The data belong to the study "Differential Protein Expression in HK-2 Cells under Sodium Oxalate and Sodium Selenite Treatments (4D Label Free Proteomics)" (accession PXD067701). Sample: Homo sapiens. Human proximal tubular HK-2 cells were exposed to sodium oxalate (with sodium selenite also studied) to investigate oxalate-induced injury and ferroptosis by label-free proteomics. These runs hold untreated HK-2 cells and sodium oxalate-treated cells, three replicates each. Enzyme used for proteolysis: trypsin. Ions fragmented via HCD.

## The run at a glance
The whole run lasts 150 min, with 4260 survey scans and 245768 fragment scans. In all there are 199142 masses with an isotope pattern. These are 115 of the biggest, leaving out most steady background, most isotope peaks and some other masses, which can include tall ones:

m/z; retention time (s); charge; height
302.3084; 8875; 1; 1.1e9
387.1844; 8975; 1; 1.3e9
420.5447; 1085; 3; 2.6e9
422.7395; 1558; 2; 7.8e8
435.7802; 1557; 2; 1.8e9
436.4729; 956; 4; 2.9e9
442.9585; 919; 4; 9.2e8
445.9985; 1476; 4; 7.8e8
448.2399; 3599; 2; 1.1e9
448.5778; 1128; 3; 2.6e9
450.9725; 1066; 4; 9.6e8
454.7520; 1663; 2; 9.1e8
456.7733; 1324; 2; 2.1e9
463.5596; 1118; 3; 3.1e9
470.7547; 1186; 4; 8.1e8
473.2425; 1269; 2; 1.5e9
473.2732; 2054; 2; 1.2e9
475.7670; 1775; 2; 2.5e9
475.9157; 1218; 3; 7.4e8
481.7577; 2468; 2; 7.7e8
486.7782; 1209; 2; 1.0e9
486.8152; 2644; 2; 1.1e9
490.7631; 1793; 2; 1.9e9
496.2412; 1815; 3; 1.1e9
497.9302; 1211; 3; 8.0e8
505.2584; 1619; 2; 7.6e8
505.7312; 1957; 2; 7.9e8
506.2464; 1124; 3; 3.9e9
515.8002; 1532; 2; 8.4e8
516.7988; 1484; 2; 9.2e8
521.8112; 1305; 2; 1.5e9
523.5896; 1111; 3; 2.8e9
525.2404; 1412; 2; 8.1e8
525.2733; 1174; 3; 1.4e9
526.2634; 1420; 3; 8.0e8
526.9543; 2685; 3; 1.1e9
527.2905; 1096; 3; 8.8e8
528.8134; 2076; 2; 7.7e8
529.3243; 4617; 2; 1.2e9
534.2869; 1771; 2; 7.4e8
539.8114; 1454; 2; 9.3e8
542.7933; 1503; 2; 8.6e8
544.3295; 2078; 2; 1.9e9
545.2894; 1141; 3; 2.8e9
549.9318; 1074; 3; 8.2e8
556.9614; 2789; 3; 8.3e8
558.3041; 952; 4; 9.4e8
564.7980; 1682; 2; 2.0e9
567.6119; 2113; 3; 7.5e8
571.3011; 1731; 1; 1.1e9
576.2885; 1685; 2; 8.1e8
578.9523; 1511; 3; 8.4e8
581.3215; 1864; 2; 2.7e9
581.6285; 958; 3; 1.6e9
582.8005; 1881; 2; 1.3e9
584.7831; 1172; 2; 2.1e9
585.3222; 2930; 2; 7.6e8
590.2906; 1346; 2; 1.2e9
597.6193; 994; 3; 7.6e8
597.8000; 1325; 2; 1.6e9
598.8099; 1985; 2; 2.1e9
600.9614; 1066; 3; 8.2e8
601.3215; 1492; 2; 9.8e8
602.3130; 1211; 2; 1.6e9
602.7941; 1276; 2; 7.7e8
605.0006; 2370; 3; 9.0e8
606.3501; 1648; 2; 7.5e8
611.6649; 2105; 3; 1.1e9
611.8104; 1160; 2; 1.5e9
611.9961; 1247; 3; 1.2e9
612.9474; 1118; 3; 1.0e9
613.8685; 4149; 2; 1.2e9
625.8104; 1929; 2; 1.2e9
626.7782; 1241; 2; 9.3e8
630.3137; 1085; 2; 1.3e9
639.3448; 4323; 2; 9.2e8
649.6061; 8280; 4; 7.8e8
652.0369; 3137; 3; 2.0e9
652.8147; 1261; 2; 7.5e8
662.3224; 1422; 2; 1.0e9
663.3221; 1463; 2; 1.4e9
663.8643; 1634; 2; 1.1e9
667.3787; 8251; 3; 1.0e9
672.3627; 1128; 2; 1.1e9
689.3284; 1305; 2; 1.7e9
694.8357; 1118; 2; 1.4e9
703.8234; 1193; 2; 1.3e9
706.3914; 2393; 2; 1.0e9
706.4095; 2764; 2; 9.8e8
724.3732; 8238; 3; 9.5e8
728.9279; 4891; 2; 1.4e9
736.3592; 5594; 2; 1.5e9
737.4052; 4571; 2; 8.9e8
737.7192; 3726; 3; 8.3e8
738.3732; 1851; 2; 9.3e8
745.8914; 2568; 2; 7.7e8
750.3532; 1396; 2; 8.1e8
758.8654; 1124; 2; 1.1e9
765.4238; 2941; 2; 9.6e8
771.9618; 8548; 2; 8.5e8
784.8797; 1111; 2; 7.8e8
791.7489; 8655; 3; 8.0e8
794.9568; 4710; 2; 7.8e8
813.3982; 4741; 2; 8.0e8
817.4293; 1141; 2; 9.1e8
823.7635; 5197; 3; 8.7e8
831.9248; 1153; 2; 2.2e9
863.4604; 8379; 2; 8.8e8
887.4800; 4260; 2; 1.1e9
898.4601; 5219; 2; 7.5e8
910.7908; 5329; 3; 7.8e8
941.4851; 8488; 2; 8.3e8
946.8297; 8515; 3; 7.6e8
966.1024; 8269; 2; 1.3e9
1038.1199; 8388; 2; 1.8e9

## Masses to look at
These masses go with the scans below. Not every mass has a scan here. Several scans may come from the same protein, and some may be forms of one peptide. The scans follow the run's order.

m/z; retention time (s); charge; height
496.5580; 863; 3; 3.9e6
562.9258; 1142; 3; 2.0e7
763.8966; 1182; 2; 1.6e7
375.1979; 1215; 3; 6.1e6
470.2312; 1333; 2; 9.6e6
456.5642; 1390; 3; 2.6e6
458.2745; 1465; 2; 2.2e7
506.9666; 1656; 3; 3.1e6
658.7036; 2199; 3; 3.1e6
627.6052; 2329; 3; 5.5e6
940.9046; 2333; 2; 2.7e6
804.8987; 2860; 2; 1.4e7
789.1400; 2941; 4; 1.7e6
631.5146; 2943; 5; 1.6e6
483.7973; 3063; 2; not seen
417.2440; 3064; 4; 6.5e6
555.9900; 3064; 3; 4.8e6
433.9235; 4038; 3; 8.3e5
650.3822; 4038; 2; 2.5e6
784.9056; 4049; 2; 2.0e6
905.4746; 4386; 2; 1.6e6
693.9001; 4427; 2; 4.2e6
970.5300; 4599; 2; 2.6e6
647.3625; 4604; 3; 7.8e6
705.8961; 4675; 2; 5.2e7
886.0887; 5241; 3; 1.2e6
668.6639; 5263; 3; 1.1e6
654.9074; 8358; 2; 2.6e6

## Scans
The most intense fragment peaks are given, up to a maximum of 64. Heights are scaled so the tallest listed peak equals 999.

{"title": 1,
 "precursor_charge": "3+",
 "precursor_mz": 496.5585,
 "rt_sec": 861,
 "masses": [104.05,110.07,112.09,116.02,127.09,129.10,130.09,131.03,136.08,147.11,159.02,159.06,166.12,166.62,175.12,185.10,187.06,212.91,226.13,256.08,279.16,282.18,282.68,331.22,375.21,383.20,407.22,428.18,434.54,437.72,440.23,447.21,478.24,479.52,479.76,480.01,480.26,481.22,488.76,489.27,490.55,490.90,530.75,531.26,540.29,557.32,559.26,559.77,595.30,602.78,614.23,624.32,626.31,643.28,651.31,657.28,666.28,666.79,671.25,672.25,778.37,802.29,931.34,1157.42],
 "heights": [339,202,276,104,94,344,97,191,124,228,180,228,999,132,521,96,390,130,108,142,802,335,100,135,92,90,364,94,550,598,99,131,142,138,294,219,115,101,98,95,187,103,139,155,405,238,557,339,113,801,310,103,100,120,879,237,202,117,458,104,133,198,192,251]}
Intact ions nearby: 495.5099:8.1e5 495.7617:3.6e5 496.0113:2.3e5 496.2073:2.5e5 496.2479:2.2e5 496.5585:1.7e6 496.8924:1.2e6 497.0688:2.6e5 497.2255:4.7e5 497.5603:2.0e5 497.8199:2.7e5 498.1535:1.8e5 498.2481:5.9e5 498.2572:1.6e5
Leading candidate: unassigned

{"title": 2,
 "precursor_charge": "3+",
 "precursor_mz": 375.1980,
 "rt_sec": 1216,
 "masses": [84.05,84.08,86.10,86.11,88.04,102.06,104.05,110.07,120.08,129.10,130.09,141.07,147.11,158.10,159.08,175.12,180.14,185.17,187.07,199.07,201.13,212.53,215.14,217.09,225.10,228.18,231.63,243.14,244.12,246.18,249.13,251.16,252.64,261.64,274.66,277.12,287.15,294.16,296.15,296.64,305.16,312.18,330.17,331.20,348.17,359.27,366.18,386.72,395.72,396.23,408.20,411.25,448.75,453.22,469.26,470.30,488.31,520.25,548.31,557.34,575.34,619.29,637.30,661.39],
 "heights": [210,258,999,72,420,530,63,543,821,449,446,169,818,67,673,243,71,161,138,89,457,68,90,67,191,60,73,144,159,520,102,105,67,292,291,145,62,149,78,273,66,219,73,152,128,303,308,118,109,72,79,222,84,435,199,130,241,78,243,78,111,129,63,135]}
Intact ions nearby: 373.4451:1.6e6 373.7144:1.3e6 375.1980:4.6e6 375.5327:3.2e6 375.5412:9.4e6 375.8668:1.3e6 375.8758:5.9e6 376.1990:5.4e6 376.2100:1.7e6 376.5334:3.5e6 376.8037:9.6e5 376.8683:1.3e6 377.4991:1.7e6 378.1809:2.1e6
Leading candidate: DAFEIHVHR [almost certain, 99%]
Protein: Dystroglycan 1 (DAG1, Q14118)
Marked peaks: {"Imm-E-H2O": 84.05, "Imm-L/I": 86.10, "a(1)": 88.04, "Imm-E": 102.06, "Imm-H": 110.07, "Imm-F": 120.08, "a(2)": 159.08, "y(1)": 175.12, "b(2)": 187.07, "y(4)++": 274.66, "y(2)": 312.18, "y(5)++": 331.20, "b(6)-H2O++": 348.17, "y(6)-H2O++": 386.72, "y(6)++": 395.72, "y(3)": 411.25, "y(7)++": 469.26, "y(4)": 548.31, "y(5)": 661.39}

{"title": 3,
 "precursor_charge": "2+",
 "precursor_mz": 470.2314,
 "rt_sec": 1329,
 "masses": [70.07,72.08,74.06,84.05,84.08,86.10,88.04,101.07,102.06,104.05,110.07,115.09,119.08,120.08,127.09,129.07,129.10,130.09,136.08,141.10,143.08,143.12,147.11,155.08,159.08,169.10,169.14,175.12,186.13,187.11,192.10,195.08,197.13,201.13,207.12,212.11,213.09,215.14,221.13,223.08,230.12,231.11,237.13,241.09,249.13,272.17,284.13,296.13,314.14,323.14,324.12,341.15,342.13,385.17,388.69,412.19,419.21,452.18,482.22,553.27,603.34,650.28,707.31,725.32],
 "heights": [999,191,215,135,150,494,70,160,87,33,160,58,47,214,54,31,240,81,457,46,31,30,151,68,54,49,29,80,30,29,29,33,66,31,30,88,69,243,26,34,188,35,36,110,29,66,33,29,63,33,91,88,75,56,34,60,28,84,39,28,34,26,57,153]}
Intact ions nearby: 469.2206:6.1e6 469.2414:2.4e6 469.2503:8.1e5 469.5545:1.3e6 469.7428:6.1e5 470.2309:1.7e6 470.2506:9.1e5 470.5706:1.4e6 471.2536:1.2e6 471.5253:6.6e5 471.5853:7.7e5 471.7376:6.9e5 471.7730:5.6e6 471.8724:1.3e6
Leading candidate: APTDPADGPV [more likely than not, 65%]
Protein: Proteolipid protein 2 (PLP2, Q04941), if the peptide is right
Marked peaks: {"Imm-P": 70.07, "Imm-V": 72.08, "Imm-T": 74.06, "Imm-D": 88.04, "a(2)": 141.10, "b(2)": 169.10, "y(2)-H2O": 197.13, "y(2)": 215.14, "internal DPA": 284.13, "internal PTD-H2O": 296.13, "internal PTD": 314.14, "b(4)": 385.17, "b(5)": 482.22, "b(6)": 553.27, "b(7)-H2O": 650.28, "b(8)-H2O": 707.31, "b(8)": 725.32}

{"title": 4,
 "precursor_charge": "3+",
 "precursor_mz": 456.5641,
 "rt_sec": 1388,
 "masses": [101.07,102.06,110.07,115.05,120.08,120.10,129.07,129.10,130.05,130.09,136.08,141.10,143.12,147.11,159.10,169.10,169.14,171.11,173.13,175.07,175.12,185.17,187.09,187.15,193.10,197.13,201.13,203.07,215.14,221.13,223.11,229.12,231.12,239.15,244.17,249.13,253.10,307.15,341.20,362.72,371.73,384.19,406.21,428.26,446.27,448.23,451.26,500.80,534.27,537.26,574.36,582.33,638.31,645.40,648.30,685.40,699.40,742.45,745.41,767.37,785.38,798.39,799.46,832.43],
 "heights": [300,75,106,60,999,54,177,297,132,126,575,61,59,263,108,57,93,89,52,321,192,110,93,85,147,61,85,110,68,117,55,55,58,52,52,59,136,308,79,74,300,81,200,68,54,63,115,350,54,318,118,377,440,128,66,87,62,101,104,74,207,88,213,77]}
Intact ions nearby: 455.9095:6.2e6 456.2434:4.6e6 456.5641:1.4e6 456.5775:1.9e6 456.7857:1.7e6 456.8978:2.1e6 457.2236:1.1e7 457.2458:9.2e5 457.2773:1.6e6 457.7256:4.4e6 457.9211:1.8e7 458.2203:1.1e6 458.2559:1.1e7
Leading candidate: DSLGYNALHYSK [about even, 45%]
Protein: Ankycorbin (RAI14, Q9P0K7), if the peptide is right
Marked peaks: {"Imm-H": 110.07, "y(1)-H2O": 129.10, "y(1)-NH3": 130.09, "Imm-Y": 136.08, "y(1)": 147.11, "a(2)": 175.07, "b(2)": 203.07, "y(4)": 534.27, "y(7)": 832.43}

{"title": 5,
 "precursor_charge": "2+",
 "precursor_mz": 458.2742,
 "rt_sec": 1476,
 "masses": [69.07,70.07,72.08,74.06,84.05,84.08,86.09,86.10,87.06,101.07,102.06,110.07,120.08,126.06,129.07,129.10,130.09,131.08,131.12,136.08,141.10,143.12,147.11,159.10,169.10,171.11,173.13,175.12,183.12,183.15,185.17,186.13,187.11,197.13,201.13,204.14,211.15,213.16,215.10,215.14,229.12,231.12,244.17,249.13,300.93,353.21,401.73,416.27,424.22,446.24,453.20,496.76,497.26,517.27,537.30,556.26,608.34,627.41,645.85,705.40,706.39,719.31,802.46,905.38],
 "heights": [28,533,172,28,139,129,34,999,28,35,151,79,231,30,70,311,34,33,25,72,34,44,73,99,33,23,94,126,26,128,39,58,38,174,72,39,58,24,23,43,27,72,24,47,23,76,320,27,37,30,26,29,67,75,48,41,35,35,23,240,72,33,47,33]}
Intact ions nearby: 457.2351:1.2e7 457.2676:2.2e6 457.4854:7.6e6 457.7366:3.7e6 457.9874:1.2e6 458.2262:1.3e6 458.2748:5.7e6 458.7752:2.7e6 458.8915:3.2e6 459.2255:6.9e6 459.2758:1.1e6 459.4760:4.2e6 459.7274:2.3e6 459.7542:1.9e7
Leading candidate: IPPALGYGK [almost certain, 99%]
Protein: Peptidyl-prolyl cis-trans isomerase FKBP14 (FKBP14, Q9NWM8)
Marked peaks: {"Imm-P": 70.07, "Imm-K-NH3": 84.08, "Imm-L/I": 86.10, "y(1)-H2O": 129.10, "y(1)-NH3": 130.09, "Imm-Y": 136.08, "internal PA-CO": 141.10, "internal LG-CO": 143.12, "y(1)": 147.11, "internal PA": 169.10, "internal LG": 171.11, "a(2)": 183.15, "y(2)-H2O": 186.13, "y(2)-NH3": 187.11, "y(2)": 204.14, "b(2)": 211.15, "y(7)++": 353.21, "y(8)++": 401.73, "y(4)": 424.22, "y(5)": 537.30, "y(6)": 608.34, "y(7)": 705.40, "y(8)": 802.46}

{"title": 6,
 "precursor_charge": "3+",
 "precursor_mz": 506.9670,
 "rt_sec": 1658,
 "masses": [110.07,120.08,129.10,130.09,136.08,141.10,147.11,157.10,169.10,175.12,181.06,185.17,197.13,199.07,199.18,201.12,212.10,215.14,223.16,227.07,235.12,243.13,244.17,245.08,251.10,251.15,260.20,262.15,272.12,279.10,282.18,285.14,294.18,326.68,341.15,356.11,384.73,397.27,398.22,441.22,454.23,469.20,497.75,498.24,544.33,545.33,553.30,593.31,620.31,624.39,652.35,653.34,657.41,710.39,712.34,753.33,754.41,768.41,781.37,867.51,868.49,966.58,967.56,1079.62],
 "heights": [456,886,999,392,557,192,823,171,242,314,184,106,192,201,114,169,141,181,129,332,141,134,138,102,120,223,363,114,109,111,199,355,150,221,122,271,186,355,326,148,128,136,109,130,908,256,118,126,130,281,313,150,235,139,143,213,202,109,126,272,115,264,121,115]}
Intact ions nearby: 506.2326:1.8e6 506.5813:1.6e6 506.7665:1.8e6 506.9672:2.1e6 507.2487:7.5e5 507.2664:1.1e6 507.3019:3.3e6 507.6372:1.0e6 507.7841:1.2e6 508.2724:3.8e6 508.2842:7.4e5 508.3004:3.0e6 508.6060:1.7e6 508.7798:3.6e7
Leading candidate: VGDPALVLNDIHKK [about even, 60%]
Protein: Dystroglycan 1 (DAG1, Q14118), if the peptide is right
Marked peaks: {"Imm-H": 110.07, "a(2)": 129.10, "y(1)-NH3": 130.09, "y(1)": 147.11, "b(2)": 157.10, "b(3)": 272.12, "internal PAL": 282.18, "internal GDPA": 341.15, "b(6)": 553.30, "y(6)": 754.41, "y(7)": 867.51, "y(8)": 966.58}

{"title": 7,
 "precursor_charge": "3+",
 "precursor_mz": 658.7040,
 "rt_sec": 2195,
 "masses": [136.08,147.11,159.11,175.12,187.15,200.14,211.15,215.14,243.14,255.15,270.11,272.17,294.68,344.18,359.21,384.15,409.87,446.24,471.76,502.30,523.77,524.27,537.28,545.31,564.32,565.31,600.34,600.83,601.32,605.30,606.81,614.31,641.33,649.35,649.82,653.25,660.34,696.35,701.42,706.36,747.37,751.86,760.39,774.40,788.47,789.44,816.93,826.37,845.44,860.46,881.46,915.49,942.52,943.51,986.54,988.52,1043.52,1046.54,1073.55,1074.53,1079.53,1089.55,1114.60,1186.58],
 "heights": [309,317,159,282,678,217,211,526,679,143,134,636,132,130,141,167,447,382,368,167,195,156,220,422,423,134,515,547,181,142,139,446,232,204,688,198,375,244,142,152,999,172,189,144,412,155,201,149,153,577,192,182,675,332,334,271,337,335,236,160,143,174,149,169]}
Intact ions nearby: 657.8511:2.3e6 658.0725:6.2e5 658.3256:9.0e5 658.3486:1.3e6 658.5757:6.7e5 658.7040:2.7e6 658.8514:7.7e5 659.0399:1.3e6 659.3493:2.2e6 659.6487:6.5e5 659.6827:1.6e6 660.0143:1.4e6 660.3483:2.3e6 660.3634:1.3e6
Leading candidate: KAPPPPISPTQLSDVSSPR [almost certain, 99%]
Protein: Ankycorbin (RAI14, Q9P0K7)
Marked peaks: {"y(1)": 175.12, "b(2)": 200.14, "y(2)-NH3": 255.15, "y(2)": 272.17, "b(6)++": 294.68, "y(3)": 359.21, "y(4)": 446.24, "y(5)": 545.31, "y(6)": 660.34, "y(7)": 747.37, "b(8)": 788.47, "y(8)": 860.46, "y(9)": 988.52, "y(10)": 1089.55}

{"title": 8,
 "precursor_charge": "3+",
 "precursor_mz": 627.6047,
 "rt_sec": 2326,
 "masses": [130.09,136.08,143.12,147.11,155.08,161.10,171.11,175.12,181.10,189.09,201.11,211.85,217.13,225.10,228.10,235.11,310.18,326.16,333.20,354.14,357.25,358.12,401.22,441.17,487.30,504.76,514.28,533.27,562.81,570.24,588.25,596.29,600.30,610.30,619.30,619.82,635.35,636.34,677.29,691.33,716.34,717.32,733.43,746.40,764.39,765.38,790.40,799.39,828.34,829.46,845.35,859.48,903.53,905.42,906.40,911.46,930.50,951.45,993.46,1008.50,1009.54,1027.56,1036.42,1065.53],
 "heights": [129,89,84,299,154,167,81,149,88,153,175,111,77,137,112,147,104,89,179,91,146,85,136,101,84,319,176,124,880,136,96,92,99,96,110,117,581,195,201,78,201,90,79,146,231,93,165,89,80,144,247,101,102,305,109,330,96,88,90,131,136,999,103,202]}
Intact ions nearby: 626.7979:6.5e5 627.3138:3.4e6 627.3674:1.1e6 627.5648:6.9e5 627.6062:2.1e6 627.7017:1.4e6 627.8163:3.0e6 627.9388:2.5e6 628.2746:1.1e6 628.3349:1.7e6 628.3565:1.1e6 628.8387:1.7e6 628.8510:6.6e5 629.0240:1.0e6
Leading candidate: SHESFQEMDLNDDWK [highly likely, 90%]
Protein: Peptidyl-prolyl cis-trans isomerase FKBP14 (FKBP14, Q9NWM8)
Marked peaks: {"y(1)-NH3": 130.09, "y(1)": 147.11, "b(2)": 225.10, "y(2)": 333.20, "b(3)": 354.14, "b(4)": 441.17, "b(5)-H2O": 570.24, "b(5)": 588.25, "y(5)": 677.29, "b(7)": 845.35}

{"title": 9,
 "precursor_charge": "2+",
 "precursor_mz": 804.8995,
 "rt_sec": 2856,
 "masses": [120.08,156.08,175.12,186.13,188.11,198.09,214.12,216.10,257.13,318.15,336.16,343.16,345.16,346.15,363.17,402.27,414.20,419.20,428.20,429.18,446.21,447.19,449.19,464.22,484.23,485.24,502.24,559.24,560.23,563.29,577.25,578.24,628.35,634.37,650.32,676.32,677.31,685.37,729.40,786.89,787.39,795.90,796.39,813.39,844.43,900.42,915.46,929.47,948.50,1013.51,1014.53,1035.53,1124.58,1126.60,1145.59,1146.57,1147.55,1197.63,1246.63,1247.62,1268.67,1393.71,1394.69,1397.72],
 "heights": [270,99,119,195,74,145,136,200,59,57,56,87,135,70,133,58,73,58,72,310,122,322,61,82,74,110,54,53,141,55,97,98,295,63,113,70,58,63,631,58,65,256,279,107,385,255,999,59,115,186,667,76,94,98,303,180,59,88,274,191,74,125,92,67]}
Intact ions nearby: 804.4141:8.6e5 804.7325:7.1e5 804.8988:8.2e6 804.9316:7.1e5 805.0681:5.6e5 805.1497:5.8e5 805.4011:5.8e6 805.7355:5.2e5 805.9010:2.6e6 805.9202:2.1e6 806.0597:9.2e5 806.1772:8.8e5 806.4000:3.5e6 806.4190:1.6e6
Leading candidate: QSFTMVADTPENLR [almost certain, 99%]
Protein: LIM and SH3 domain protein 1 (LASP1, Q14847)
Marked peaks: {"Imm-F": 120.08, "y(1)": 175.12, "a(2)": 188.11, "b(2)-H2O": 198.09, "b(2)": 216.10, "internal SFT-H2O": 318.15, "internal SFT": 336.16, "b(3)-H2O": 345.16, "b(3)": 363.17, "y(7)-NH3++": 414.20, "b(4)-H2O": 446.21, "b(4)-NH3": 447.19, "b(4)": 464.22, "b(5)-H2O": 577.25, "b(5)-NH3": 578.24, "y(5)": 628.35, "b(6)-H2O": 676.32, "y(6)": 729.40, "prec-H2O++": 795.90, "prec-H2O++ iso1": 796.39, "y(7)": 844.43, "y(8)": 915.46, "y(9)": 1014.53, "y(10)": 1145.59, "y(11)": 1246.63}

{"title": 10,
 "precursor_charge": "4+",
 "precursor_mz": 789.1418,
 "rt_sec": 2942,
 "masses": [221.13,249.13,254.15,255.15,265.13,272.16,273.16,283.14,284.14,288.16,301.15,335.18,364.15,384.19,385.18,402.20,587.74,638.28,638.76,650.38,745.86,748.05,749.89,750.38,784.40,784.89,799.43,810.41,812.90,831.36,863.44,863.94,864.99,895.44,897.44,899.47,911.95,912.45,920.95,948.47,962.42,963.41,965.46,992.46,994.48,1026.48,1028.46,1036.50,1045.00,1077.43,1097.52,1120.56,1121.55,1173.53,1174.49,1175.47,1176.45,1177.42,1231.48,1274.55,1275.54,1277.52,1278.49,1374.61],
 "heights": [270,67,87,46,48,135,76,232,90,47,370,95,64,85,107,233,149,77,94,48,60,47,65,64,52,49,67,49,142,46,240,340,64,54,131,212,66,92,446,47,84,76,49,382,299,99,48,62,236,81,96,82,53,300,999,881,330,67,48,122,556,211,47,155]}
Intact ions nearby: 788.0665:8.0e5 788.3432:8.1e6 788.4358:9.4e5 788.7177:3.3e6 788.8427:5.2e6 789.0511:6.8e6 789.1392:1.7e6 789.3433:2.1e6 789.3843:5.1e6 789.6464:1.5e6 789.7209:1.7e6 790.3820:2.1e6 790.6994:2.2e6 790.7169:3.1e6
Leading candidate: VQHLALHAFHNTEVEAMQAESC(+57.02)YQLAR [highly likely, 90%]
Protein: RNA polymerase-associated protein CTR9 homolog (CTR9, Q6PD62)
Marked peaks: {"y(5)": 650.38, "b(13)++": 749.89, "prec-NH3++++": 784.89, "b(14)++": 799.43, "y(6)": 810.41, "b(15)++": 863.94, "y(7)": 897.44, "b(16)++": 899.47, "y(8)": 1026.48, "y(9)": 1097.52, "b(20)-NH3++": 1120.56}

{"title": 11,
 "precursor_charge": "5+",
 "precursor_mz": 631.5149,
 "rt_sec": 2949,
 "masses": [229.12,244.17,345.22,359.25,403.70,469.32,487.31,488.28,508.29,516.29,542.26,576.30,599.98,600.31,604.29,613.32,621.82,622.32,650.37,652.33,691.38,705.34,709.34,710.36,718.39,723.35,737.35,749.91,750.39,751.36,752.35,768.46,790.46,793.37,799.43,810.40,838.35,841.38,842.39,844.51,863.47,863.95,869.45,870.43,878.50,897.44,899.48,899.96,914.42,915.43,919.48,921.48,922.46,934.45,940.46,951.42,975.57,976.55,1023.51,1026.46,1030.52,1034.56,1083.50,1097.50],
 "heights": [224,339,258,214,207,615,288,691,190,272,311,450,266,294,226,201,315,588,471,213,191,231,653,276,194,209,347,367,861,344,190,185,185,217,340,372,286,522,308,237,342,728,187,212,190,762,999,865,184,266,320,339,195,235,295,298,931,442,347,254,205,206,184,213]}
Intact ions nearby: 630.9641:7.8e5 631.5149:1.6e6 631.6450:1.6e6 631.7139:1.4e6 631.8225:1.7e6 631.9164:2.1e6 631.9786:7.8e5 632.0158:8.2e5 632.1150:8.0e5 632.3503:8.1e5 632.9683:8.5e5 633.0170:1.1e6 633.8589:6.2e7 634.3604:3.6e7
The same neutral mass as scan 10, in a different charge state and at about the same time. Recurring here: scan 10's b(14)++, b(15)++, y(5), y(6), y(7) and y(9).
Leading candidate: VQHLALHAFHNTEVEAMQAESC(+57.02)YQLAR [highly likely, 90%]
Protein: RNA polymerase-associated protein CTR9 homolog (CTR9, Q6PD62)
Marked peaks: {"y(3)": 359.25, "y(4)": 487.31, "b(15)+++": 576.30, "b(16)+++": 599.98, "y(10)-H2O++": 604.29, "y(5)": 650.37, "y(6)-NH3": 793.37, "b(14)++": 799.43, "y(6)": 810.40, "b(15)++": 863.95, "y(7)": 897.44, "y(9)": 1097.50}

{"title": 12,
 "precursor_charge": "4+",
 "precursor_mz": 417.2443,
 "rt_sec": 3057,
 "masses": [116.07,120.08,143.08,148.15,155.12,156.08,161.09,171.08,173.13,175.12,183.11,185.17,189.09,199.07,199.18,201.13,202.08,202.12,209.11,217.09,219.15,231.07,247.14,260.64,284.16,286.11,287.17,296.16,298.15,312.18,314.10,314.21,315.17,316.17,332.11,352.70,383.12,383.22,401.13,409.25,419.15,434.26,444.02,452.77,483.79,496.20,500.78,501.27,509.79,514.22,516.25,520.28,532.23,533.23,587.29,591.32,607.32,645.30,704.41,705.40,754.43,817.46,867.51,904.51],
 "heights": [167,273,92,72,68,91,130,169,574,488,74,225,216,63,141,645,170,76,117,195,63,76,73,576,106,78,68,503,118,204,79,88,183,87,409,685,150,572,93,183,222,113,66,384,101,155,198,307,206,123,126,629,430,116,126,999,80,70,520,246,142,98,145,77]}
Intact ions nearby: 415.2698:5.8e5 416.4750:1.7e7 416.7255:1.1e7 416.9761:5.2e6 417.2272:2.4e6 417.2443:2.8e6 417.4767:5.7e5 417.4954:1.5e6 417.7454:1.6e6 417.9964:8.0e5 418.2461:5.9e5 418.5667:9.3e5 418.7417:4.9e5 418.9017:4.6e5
Leading candidate: FVGDPALVLNDIHKK [highly likely, 90%]
Protein: Dystroglycan 1 (DAG1, Q14118)
Marked peaks: {"Imm-F": 120.08, "a(2)": 219.15, "b(2)": 247.14, "y(5)-NH3++": 312.18, "y(7)++": 434.26, "y(8)++": 483.79, "b(5)": 516.25, "b(6)": 587.29, "y(6)": 754.43, "y(7)": 867.51}
Likely also present: LSTDDLNSLIAHAHR, 4+, precursor 416.47. Ions: y(1) 175.12, b(2) 201.13, y(3) 383.22, y(4) 520.28, b(5) 532.23, y(5) 591.32

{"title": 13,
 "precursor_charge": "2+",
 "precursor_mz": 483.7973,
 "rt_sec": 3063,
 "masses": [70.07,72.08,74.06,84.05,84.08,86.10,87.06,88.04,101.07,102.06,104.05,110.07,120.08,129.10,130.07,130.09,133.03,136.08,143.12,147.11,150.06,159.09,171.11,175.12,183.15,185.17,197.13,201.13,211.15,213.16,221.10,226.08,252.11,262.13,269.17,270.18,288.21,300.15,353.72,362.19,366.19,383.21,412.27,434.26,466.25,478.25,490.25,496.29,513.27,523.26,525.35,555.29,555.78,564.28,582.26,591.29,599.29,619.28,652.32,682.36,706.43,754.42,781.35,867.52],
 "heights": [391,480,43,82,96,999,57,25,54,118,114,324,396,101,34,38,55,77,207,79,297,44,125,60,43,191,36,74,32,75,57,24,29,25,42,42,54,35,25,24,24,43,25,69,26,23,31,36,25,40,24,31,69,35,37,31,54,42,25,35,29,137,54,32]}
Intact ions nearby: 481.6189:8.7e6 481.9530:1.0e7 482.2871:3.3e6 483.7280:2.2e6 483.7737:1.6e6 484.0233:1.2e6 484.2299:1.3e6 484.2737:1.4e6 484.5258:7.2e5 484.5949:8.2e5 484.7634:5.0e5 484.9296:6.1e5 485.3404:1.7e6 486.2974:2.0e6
Leading candidate: VLNDIHKK [about even, 45%]
Protein: Dystroglycan 1 (DAG1, Q14118), if the peptide is right
Marked peaks: {"Imm-V": 72.08, "Imm-K-NH3": 84.08, "Imm-L/I": 86.10, "Imm-N": 87.06, "Imm-D": 88.04, "Imm-H": 110.07, "y(1)-H2O": 129.10, "y(1)-NH3": 130.09, "y(1)": 147.11, "a(2)": 185.17, "b(2)": 213.16, "y(3)": 412.27, "y(7)++": 434.26, "y(4)": 525.35, "y(6)": 754.42, "y(7)": 867.52}

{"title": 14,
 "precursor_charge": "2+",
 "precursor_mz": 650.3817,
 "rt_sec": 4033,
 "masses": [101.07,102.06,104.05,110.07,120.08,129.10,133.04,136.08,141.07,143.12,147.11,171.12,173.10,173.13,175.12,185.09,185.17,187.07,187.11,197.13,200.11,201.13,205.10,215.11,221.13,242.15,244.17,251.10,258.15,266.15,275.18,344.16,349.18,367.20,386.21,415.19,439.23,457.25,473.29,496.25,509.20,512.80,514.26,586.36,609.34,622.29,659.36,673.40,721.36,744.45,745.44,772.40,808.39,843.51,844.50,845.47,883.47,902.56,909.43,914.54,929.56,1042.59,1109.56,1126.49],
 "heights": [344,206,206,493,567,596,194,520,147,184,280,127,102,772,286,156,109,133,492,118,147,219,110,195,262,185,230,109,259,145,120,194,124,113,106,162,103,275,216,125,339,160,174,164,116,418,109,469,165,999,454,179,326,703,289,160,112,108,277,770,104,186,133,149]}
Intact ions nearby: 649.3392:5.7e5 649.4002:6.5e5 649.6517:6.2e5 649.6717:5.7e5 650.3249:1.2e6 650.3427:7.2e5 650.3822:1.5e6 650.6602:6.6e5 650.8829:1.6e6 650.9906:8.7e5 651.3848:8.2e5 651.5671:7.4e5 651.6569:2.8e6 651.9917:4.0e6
Leading candidate: SGLQAVASIAGGIR [almost certain, 99%]
Protein: 3-ketoacyl-CoA thiolase, peroxisomal (ACAA1, P09110)
Marked peaks: {"Imm-Q": 101.07, "y(1)": 175.12, "internal AVA": 242.15, "b(3)": 258.15, "b(4)": 386.21, "b(5)-H2O": 439.23, "b(5)": 457.25, "y(5)": 473.29, "y(11)-H2O++": 512.80, "y(6)": 586.36, "b(7)-H2O": 609.34, "y(7)": 673.40, "y(8)": 744.45, "y(9)": 843.51, "y(10)": 914.54, "y(11)": 1042.59}

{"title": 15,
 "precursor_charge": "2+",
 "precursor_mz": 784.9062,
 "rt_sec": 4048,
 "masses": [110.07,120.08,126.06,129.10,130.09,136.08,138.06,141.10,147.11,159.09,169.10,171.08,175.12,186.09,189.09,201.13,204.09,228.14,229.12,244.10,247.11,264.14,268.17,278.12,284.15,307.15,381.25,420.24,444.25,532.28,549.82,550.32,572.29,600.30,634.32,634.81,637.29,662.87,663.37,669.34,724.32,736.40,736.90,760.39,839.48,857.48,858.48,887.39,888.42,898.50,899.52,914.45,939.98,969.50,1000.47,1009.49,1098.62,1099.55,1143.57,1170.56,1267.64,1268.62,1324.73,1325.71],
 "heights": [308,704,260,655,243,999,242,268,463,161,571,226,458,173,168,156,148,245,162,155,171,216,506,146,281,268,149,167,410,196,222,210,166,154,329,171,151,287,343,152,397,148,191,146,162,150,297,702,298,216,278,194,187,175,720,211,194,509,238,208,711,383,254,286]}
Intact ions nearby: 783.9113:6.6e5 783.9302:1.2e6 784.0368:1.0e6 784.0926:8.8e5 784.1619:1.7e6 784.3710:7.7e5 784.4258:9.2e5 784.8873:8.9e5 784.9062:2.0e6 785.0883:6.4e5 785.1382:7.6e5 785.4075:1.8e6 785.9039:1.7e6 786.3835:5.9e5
Leading candidate: STLPAVLYSC(+57.02)GIC(+57.02)K [almost certain, 99%]
Protein: PHD finger protein 14 (PHF14, O94880)
Marked peaks: {"y(1)-H2O": 129.10, "y(1)-NH3": 130.09, "Imm-Y": 136.08, "y(1)": 147.11, "b(2)-H2O": 171.08, "b(2)": 189.09, "internal PAV": 268.17, "y(2)": 307.15, "internal LPAV": 381.25, "y(11)++": 634.32, "y(5)": 637.29, "y(6)": 724.32, "y(7)": 887.39, "y(8)": 1000.47, "y(9)": 1099.55, "y(10)": 1170.56, "y(11)": 1267.64}

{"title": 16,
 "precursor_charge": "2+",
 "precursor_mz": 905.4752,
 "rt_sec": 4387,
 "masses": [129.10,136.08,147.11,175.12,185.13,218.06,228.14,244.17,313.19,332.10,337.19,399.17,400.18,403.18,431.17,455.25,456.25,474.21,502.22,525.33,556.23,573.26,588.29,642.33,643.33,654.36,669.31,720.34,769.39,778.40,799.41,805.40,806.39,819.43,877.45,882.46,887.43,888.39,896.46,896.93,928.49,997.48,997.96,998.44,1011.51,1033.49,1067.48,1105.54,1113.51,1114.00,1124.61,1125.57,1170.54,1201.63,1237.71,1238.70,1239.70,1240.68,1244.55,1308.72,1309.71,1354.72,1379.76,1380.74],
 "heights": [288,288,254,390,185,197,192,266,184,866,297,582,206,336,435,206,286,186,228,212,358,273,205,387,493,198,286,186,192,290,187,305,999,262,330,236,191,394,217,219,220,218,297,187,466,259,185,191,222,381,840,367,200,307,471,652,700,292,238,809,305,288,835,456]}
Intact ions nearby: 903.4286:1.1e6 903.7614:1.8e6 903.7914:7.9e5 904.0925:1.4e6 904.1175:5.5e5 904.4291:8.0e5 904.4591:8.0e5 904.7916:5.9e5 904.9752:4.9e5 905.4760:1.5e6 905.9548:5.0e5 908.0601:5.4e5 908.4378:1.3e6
Leading candidate: C(+57.02)GNVAAILELDEHLQK [almost certain, 99%]
Protein: Serine/threonine-protein phosphatase 4 catalytic subunit (PPP4C, P60510)
Marked peaks: {"y(1)-H2O": 129.10, "y(1)": 147.11, "b(2)": 218.06, "b(3)": 332.10, "a(4)": 403.18, "b(4)": 431.17, "y(5)": 654.36, "b(7)-NH3": 669.31, "y(6)": 769.39, "b(8)": 799.41, "y(7)": 882.46, "prec-H2O++": 896.46, "y(8)": 1011.51, "y(9)": 1124.61, "y(11)": 1308.72, "y(12)": 1379.76}

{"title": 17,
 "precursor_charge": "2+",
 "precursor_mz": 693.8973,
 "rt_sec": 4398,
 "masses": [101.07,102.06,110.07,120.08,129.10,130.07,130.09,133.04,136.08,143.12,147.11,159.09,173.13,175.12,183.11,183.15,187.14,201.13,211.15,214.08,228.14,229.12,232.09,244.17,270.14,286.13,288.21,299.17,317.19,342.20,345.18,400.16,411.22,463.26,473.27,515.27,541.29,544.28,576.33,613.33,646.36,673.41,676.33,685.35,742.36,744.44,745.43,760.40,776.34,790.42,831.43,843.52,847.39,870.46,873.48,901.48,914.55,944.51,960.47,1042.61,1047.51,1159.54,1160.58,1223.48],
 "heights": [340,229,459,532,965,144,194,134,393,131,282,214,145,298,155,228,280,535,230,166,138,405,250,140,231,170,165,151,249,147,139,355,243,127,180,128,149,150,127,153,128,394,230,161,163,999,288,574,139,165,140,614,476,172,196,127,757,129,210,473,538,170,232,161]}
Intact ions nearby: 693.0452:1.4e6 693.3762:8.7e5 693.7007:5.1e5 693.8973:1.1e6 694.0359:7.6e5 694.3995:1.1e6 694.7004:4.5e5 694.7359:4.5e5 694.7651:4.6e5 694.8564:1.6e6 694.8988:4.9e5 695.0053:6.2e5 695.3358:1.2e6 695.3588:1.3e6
Against scan 14, the neutral mass is about 87.03 Da heavier. Shared peaks include scan 14's y(1), y(7), y(8), y(9), y(10) and y(11). Shifted by that mass: that scan's b(3) to 345.18 (b(4) here), b(5) to 544.28 (b(6) here).
Leading candidate: SSGLQAVASIAGGIR [almost certain, 99%]
Protein: 3-ketoacyl-CoA thiolase, peroxisomal (ACAA1, P09110)
Marked peaks: {"Imm-Q": 101.07, "y(1)": 175.12, "b(3)-H2O": 214.08, "internal GGI": 228.14, "b(3)": 232.09, "y(2)": 288.21, "internal GLQ": 299.17, "a(4)": 317.19, "b(4)": 345.18, "b(6)": 544.28, "y(7)": 673.41, "y(8)": 744.44, "y(9)": 843.52, "y(10)": 914.55, "y(11)": 1042.61}

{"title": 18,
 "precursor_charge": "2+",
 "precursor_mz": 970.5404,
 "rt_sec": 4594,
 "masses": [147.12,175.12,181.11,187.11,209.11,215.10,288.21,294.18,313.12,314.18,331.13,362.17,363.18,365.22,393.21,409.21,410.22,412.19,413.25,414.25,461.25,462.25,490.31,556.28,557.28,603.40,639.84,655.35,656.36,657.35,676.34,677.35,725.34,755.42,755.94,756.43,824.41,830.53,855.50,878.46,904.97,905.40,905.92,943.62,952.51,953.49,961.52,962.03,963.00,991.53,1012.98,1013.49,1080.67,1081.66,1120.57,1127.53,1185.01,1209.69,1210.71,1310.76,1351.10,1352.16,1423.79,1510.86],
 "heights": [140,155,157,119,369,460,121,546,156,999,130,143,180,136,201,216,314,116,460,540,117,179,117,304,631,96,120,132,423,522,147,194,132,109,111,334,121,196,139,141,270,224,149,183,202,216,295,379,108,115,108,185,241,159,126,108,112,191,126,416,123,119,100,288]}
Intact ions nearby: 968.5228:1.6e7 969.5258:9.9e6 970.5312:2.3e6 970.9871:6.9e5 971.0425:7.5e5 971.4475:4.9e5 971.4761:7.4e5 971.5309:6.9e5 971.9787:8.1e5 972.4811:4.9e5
Leading candidate: ENSVSITEHLQVITTLR [almost certain, 99%]
Protein: Ankycorbin (RAI14, Q9P0K7)
Marked peaks: {"y(1)": 175.12, "y(2)": 288.21, "b(3)-H2O": 313.12, "b(3)": 331.13, "b(4)-H2O": 412.19, "y(4)": 490.31, "y(5)": 603.40, "y(13)++": 755.94, "y(7)": 830.53, "y(8)": 943.62, "prec-H2O++": 961.52, "prec-NH3++": 962.03, "y(9)": 1080.67, "y(10)": 1209.69, "y(11)": 1310.76, "y(13)": 1510.86}

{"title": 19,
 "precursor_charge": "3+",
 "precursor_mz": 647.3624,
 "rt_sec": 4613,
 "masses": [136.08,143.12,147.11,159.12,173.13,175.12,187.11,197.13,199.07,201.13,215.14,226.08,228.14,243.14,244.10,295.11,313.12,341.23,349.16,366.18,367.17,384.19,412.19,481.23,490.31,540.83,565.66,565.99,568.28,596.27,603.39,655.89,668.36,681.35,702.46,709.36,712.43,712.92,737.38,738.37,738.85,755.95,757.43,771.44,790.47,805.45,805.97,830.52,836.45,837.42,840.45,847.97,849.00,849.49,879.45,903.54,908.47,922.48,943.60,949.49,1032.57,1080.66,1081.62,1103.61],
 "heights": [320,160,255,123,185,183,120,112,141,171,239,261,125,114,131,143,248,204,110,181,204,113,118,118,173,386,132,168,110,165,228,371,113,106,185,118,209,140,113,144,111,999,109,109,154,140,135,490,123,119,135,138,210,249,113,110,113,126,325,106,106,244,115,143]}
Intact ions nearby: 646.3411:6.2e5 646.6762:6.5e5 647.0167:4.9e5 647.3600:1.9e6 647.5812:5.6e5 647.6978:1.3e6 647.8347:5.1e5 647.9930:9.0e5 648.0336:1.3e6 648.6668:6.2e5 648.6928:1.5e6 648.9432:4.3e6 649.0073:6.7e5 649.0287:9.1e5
The same neutral mass as scan 18, in a different charge state and at about the same time. Shared peaks include that scan's y(1), y(4), y(5), y(7), y(8), y(9) and y(13)++.
Leading candidate: ENSVSITEHLQVITTLR [almost certain, 99%]
Protein: Ankycorbin (RAI14, Q9P0K7)
Marked peaks: {"y(1)": 175.12, "b(2)-H2O": 226.08, "b(2)": 244.10, "b(3)-H2O": 313.12, "b(4)-H2O": 412.19, "y(4)": 490.31, "y(9)++": 540.83, "y(5)": 603.39, "y(11)++": 655.89, "y(6)": 702.46, "y(12)++": 712.43, "y(13)++": 755.95, "y(7)": 830.52, "y(15)++": 849.00, "y(8)": 943.60, "y(9)": 1080.66}

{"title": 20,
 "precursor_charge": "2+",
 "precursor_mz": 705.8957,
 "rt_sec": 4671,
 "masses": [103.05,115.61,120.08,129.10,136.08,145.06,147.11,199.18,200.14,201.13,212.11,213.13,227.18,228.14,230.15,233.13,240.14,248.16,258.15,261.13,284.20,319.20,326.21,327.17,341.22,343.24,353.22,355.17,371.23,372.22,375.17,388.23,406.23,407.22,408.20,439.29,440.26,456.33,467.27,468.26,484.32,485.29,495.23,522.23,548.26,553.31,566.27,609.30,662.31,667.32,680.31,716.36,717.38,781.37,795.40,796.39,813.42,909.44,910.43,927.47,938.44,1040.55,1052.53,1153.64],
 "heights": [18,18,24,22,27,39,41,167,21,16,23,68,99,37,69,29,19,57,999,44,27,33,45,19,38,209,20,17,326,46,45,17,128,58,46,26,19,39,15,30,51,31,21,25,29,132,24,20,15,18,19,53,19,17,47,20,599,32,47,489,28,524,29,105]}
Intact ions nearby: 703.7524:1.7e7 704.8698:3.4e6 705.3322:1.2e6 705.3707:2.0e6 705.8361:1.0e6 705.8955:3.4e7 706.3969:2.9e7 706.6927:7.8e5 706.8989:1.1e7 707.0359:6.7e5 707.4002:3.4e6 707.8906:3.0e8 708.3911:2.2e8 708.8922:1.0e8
Leading candidate: VASLLGKKGAS(+79.97)ATK [less likely, 30%]
Protein: Ankycorbin (RAI14, Q9P0K7), if the peptide is right
Marked peaks: {"y(1)-H2O": 129.10, "y(1)": 147.11, "internal LL-CO": 199.18, "internal SL": 201.13, "internal LL": 227.18, "a(3)": 230.15, "b(3)-H2O": 240.14, "y(2)": 248.16, "b(3)": 258.15, "internal LLG": 284.20, "y(3)": 319.20, "b(7)-H2O++": 326.21, "a(4)": 343.24, "b(4)-H2O": 353.22, "b(4)": 371.23, "y(4)-H3PO4": 388.23, "a(5)": 456.33, "b(5)": 484.32, "y(9)-NH3": 910.43, "y(9)": 927.47, "y(10)": 1040.55, "y(11)": 1153.64}

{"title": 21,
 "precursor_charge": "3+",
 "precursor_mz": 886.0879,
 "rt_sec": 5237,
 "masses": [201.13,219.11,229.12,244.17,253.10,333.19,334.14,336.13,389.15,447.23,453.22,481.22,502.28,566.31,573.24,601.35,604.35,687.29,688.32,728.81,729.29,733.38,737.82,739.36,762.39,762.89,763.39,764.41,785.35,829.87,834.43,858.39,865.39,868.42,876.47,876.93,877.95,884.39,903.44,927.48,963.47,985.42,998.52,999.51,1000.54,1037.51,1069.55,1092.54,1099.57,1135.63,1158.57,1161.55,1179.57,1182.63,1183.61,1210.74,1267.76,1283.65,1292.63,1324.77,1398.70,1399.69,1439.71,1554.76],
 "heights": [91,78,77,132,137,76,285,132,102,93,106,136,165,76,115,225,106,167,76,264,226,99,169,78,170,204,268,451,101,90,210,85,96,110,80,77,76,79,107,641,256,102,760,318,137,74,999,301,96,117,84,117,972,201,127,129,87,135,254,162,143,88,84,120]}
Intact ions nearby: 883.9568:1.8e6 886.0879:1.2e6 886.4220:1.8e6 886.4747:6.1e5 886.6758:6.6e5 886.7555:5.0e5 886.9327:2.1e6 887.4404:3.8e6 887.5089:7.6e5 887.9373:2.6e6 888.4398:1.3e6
Leading candidate: DHEKDQMTC(+57.02)LDTLAAYYVQQAR [almost certain, 99%]
Protein: RNA polymerase-associated protein CTR9 homolog (CTR9, Q6PD62)
Marked peaks: {"internal LD-CO": 201.13, "internal LD": 229.12, "b(2)": 253.10, "internal C(+57.02)LD": 389.15, "y(4)": 502.28, "y(5)": 601.35, "b(11)++": 687.29, "b(12)-H2O++": 728.81, "b(12)-NH3++": 729.29, "b(12)++": 737.82, "y(6)": 764.41, "b(13)-H2O++": 785.35, "b(14)++": 829.87, "b(15)++": 865.39, "y(15)-H2O++": 877.95, "y(7)": 927.48, "b(8)": 985.42, "y(8)": 998.52, "y(9)": 1069.55, "y(10)": 1182.63, "y(12)": 1398.70}

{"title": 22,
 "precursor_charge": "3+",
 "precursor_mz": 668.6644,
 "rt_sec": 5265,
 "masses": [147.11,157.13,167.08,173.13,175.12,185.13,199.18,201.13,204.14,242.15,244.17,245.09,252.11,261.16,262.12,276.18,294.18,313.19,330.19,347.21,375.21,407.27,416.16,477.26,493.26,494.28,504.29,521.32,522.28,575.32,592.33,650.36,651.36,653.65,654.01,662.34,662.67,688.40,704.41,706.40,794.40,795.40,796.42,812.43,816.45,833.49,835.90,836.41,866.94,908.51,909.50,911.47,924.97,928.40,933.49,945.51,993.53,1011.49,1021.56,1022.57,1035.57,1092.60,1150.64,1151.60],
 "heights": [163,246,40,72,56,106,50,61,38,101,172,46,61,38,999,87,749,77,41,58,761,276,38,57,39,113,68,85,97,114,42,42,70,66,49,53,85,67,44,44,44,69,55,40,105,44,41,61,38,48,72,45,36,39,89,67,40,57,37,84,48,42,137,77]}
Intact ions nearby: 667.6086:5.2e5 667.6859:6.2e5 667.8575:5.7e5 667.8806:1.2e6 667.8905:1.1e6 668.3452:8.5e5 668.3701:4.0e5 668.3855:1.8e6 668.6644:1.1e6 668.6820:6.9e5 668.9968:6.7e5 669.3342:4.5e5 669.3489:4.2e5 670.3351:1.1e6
Leading candidate: DHYPC(+57.02)VSSLEQLTELGR [highly likely, 90%]
Protein: Cytoskeleton-associated protein 2 (CKAP2, Q8WWK9)
Marked peaks: {"y(1)": 175.12, "b(3)": 416.16, "y(5)": 575.32, "prec-H2O+++": 662.67, "y(6)": 688.40, "y(7)": 816.45, "y(8)": 945.51}

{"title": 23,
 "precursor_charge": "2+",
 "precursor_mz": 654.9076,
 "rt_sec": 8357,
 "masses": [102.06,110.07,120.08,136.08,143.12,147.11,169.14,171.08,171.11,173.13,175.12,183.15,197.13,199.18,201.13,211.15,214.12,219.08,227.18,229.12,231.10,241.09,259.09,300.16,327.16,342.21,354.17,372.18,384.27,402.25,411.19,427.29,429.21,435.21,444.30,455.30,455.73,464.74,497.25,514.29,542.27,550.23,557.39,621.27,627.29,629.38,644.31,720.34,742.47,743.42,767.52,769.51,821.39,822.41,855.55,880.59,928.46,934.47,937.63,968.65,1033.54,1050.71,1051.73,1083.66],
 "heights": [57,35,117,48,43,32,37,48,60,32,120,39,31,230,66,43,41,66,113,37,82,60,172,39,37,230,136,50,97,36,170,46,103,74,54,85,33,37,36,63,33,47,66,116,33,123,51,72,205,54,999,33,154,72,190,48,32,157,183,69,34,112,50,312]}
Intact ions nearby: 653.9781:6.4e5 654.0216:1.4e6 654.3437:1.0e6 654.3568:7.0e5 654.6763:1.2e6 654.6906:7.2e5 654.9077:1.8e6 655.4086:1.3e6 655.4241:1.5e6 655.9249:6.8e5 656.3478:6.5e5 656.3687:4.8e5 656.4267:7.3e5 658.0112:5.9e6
Leading candidate: EELGLPILGVLR [almost certain, 99%]
Protein: 3-ketoacyl-CoA thiolase, peroxisomal (ACAA1, P09110)
Marked peaks: {"a(1)": 102.06, "y(1)": 175.12, "a(2)": 231.10, "b(2)-H2O": 241.09, "b(2)": 259.09, "internal ELG": 300.16, "b(3)-H2O": 354.17, "b(3)": 372.18, "y(7)++": 384.27, "b(4)-H2O": 411.19, "b(4)": 429.21, "y(4)": 444.30, "y(5)": 557.39, "y(7)": 767.52, "y(8)": 880.59, "y(9)": 937.63, "y(10)": 1050.71}

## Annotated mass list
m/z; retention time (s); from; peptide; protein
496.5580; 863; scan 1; unknown; -
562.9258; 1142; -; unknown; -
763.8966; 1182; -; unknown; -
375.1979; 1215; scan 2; DAFEIHVHR; DAG1
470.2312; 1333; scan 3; APTDPADGPV (uncertain); PLP2, if the peptide is right
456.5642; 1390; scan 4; DSLGYNALHYSK (only a guess); RAI14, if the peptide is right
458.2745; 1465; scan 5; IPPALGYGK; FKBP14
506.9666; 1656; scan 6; VGDPALVLNDIHKK (uncertain); DAG1, if the peptide is right
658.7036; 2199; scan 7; KAPPPPISPTQLSDVSSPR; RAI14
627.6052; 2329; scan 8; SHESFQEMDLNDDWK; FKBP14
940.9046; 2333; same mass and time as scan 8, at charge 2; SHESFQEMDLNDDWK; FKBP14
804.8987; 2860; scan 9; QSFTMVADTPENLR; LASP1
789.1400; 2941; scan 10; VQHLALHAFHNTEVEAMQAESC(+57.02)YQLAR; CTR9
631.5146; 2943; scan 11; VQHLALHAFHNTEVEAMQAESC(+57.02)YQLAR; CTR9
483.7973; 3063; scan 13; VLNDIHKK (only a guess); DAG1, if the peptide is right
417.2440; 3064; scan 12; FVGDPALVLNDIHKK; DAG1
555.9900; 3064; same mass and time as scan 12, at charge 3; FVGDPALVLNDIHKK; DAG1
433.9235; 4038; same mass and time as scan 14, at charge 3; SGLQAVASIAGGIR; ACAA1
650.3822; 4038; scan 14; SGLQAVASIAGGIR; ACAA1
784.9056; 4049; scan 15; STLPAVLYSC(+57.02)GIC(+57.02)K; PHF14
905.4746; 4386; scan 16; C(+57.02)GNVAAILELDEHLQK; PPP4C
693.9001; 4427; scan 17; SSGLQAVASIAGGIR; ACAA1
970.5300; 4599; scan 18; ENSVSITEHLQVITTLR; RAI14
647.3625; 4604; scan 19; ENSVSITEHLQVITTLR; RAI14
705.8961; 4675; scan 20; VASLLGKKGAS(+79.97)ATK (only a guess); RAI14, if the peptide is right
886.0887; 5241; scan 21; DHEKDQMTC(+57.02)LDTLAAYYVQQAR; CTR9
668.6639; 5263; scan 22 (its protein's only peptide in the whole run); DHYPC(+57.02)VSSLEQLTELGR; CKAP2 (rests on one peptide)
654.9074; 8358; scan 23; EELGLPILGVLR; ACAA1

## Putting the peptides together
- Scans 2 and 12: 2 peptides of Dystroglycan 1 (DAG1, Q14118). These scans cover residues 589-597 and 612-626 of its 895 residues. Scans 6 and 13 may belong here too.
- Scans 5 and 8: 2 peptides of Peptidyl-prolyl cis-trans isomerase FKBP14 (FKBP14, Q9NWM8). These scans cover residues 105-113 and 140-154 of its 211 residues.
- Scans 7, 18 and 19: 2 peptides of Ankycorbin (RAI14, Q9P0K7). These scans cover residues 274-292 and 725-741 of its 980 residues. Scans 4 and 20 may belong here too.
- Scans 10, 11 and 21: 2 peptides of RNA polymerase-associated protein CTR9 homolog (CTR9, Q6PD62). These scans cover residues 77-98 and 288-314 of its 1173 residues.
- Scans 14, 17 and 23: 3 peptides of 3-ketoacyl-CoA thiolase, peroxisomal (ACAA1, P09110). These scans cover residues 124-138 and 294-305 of its 424 residues.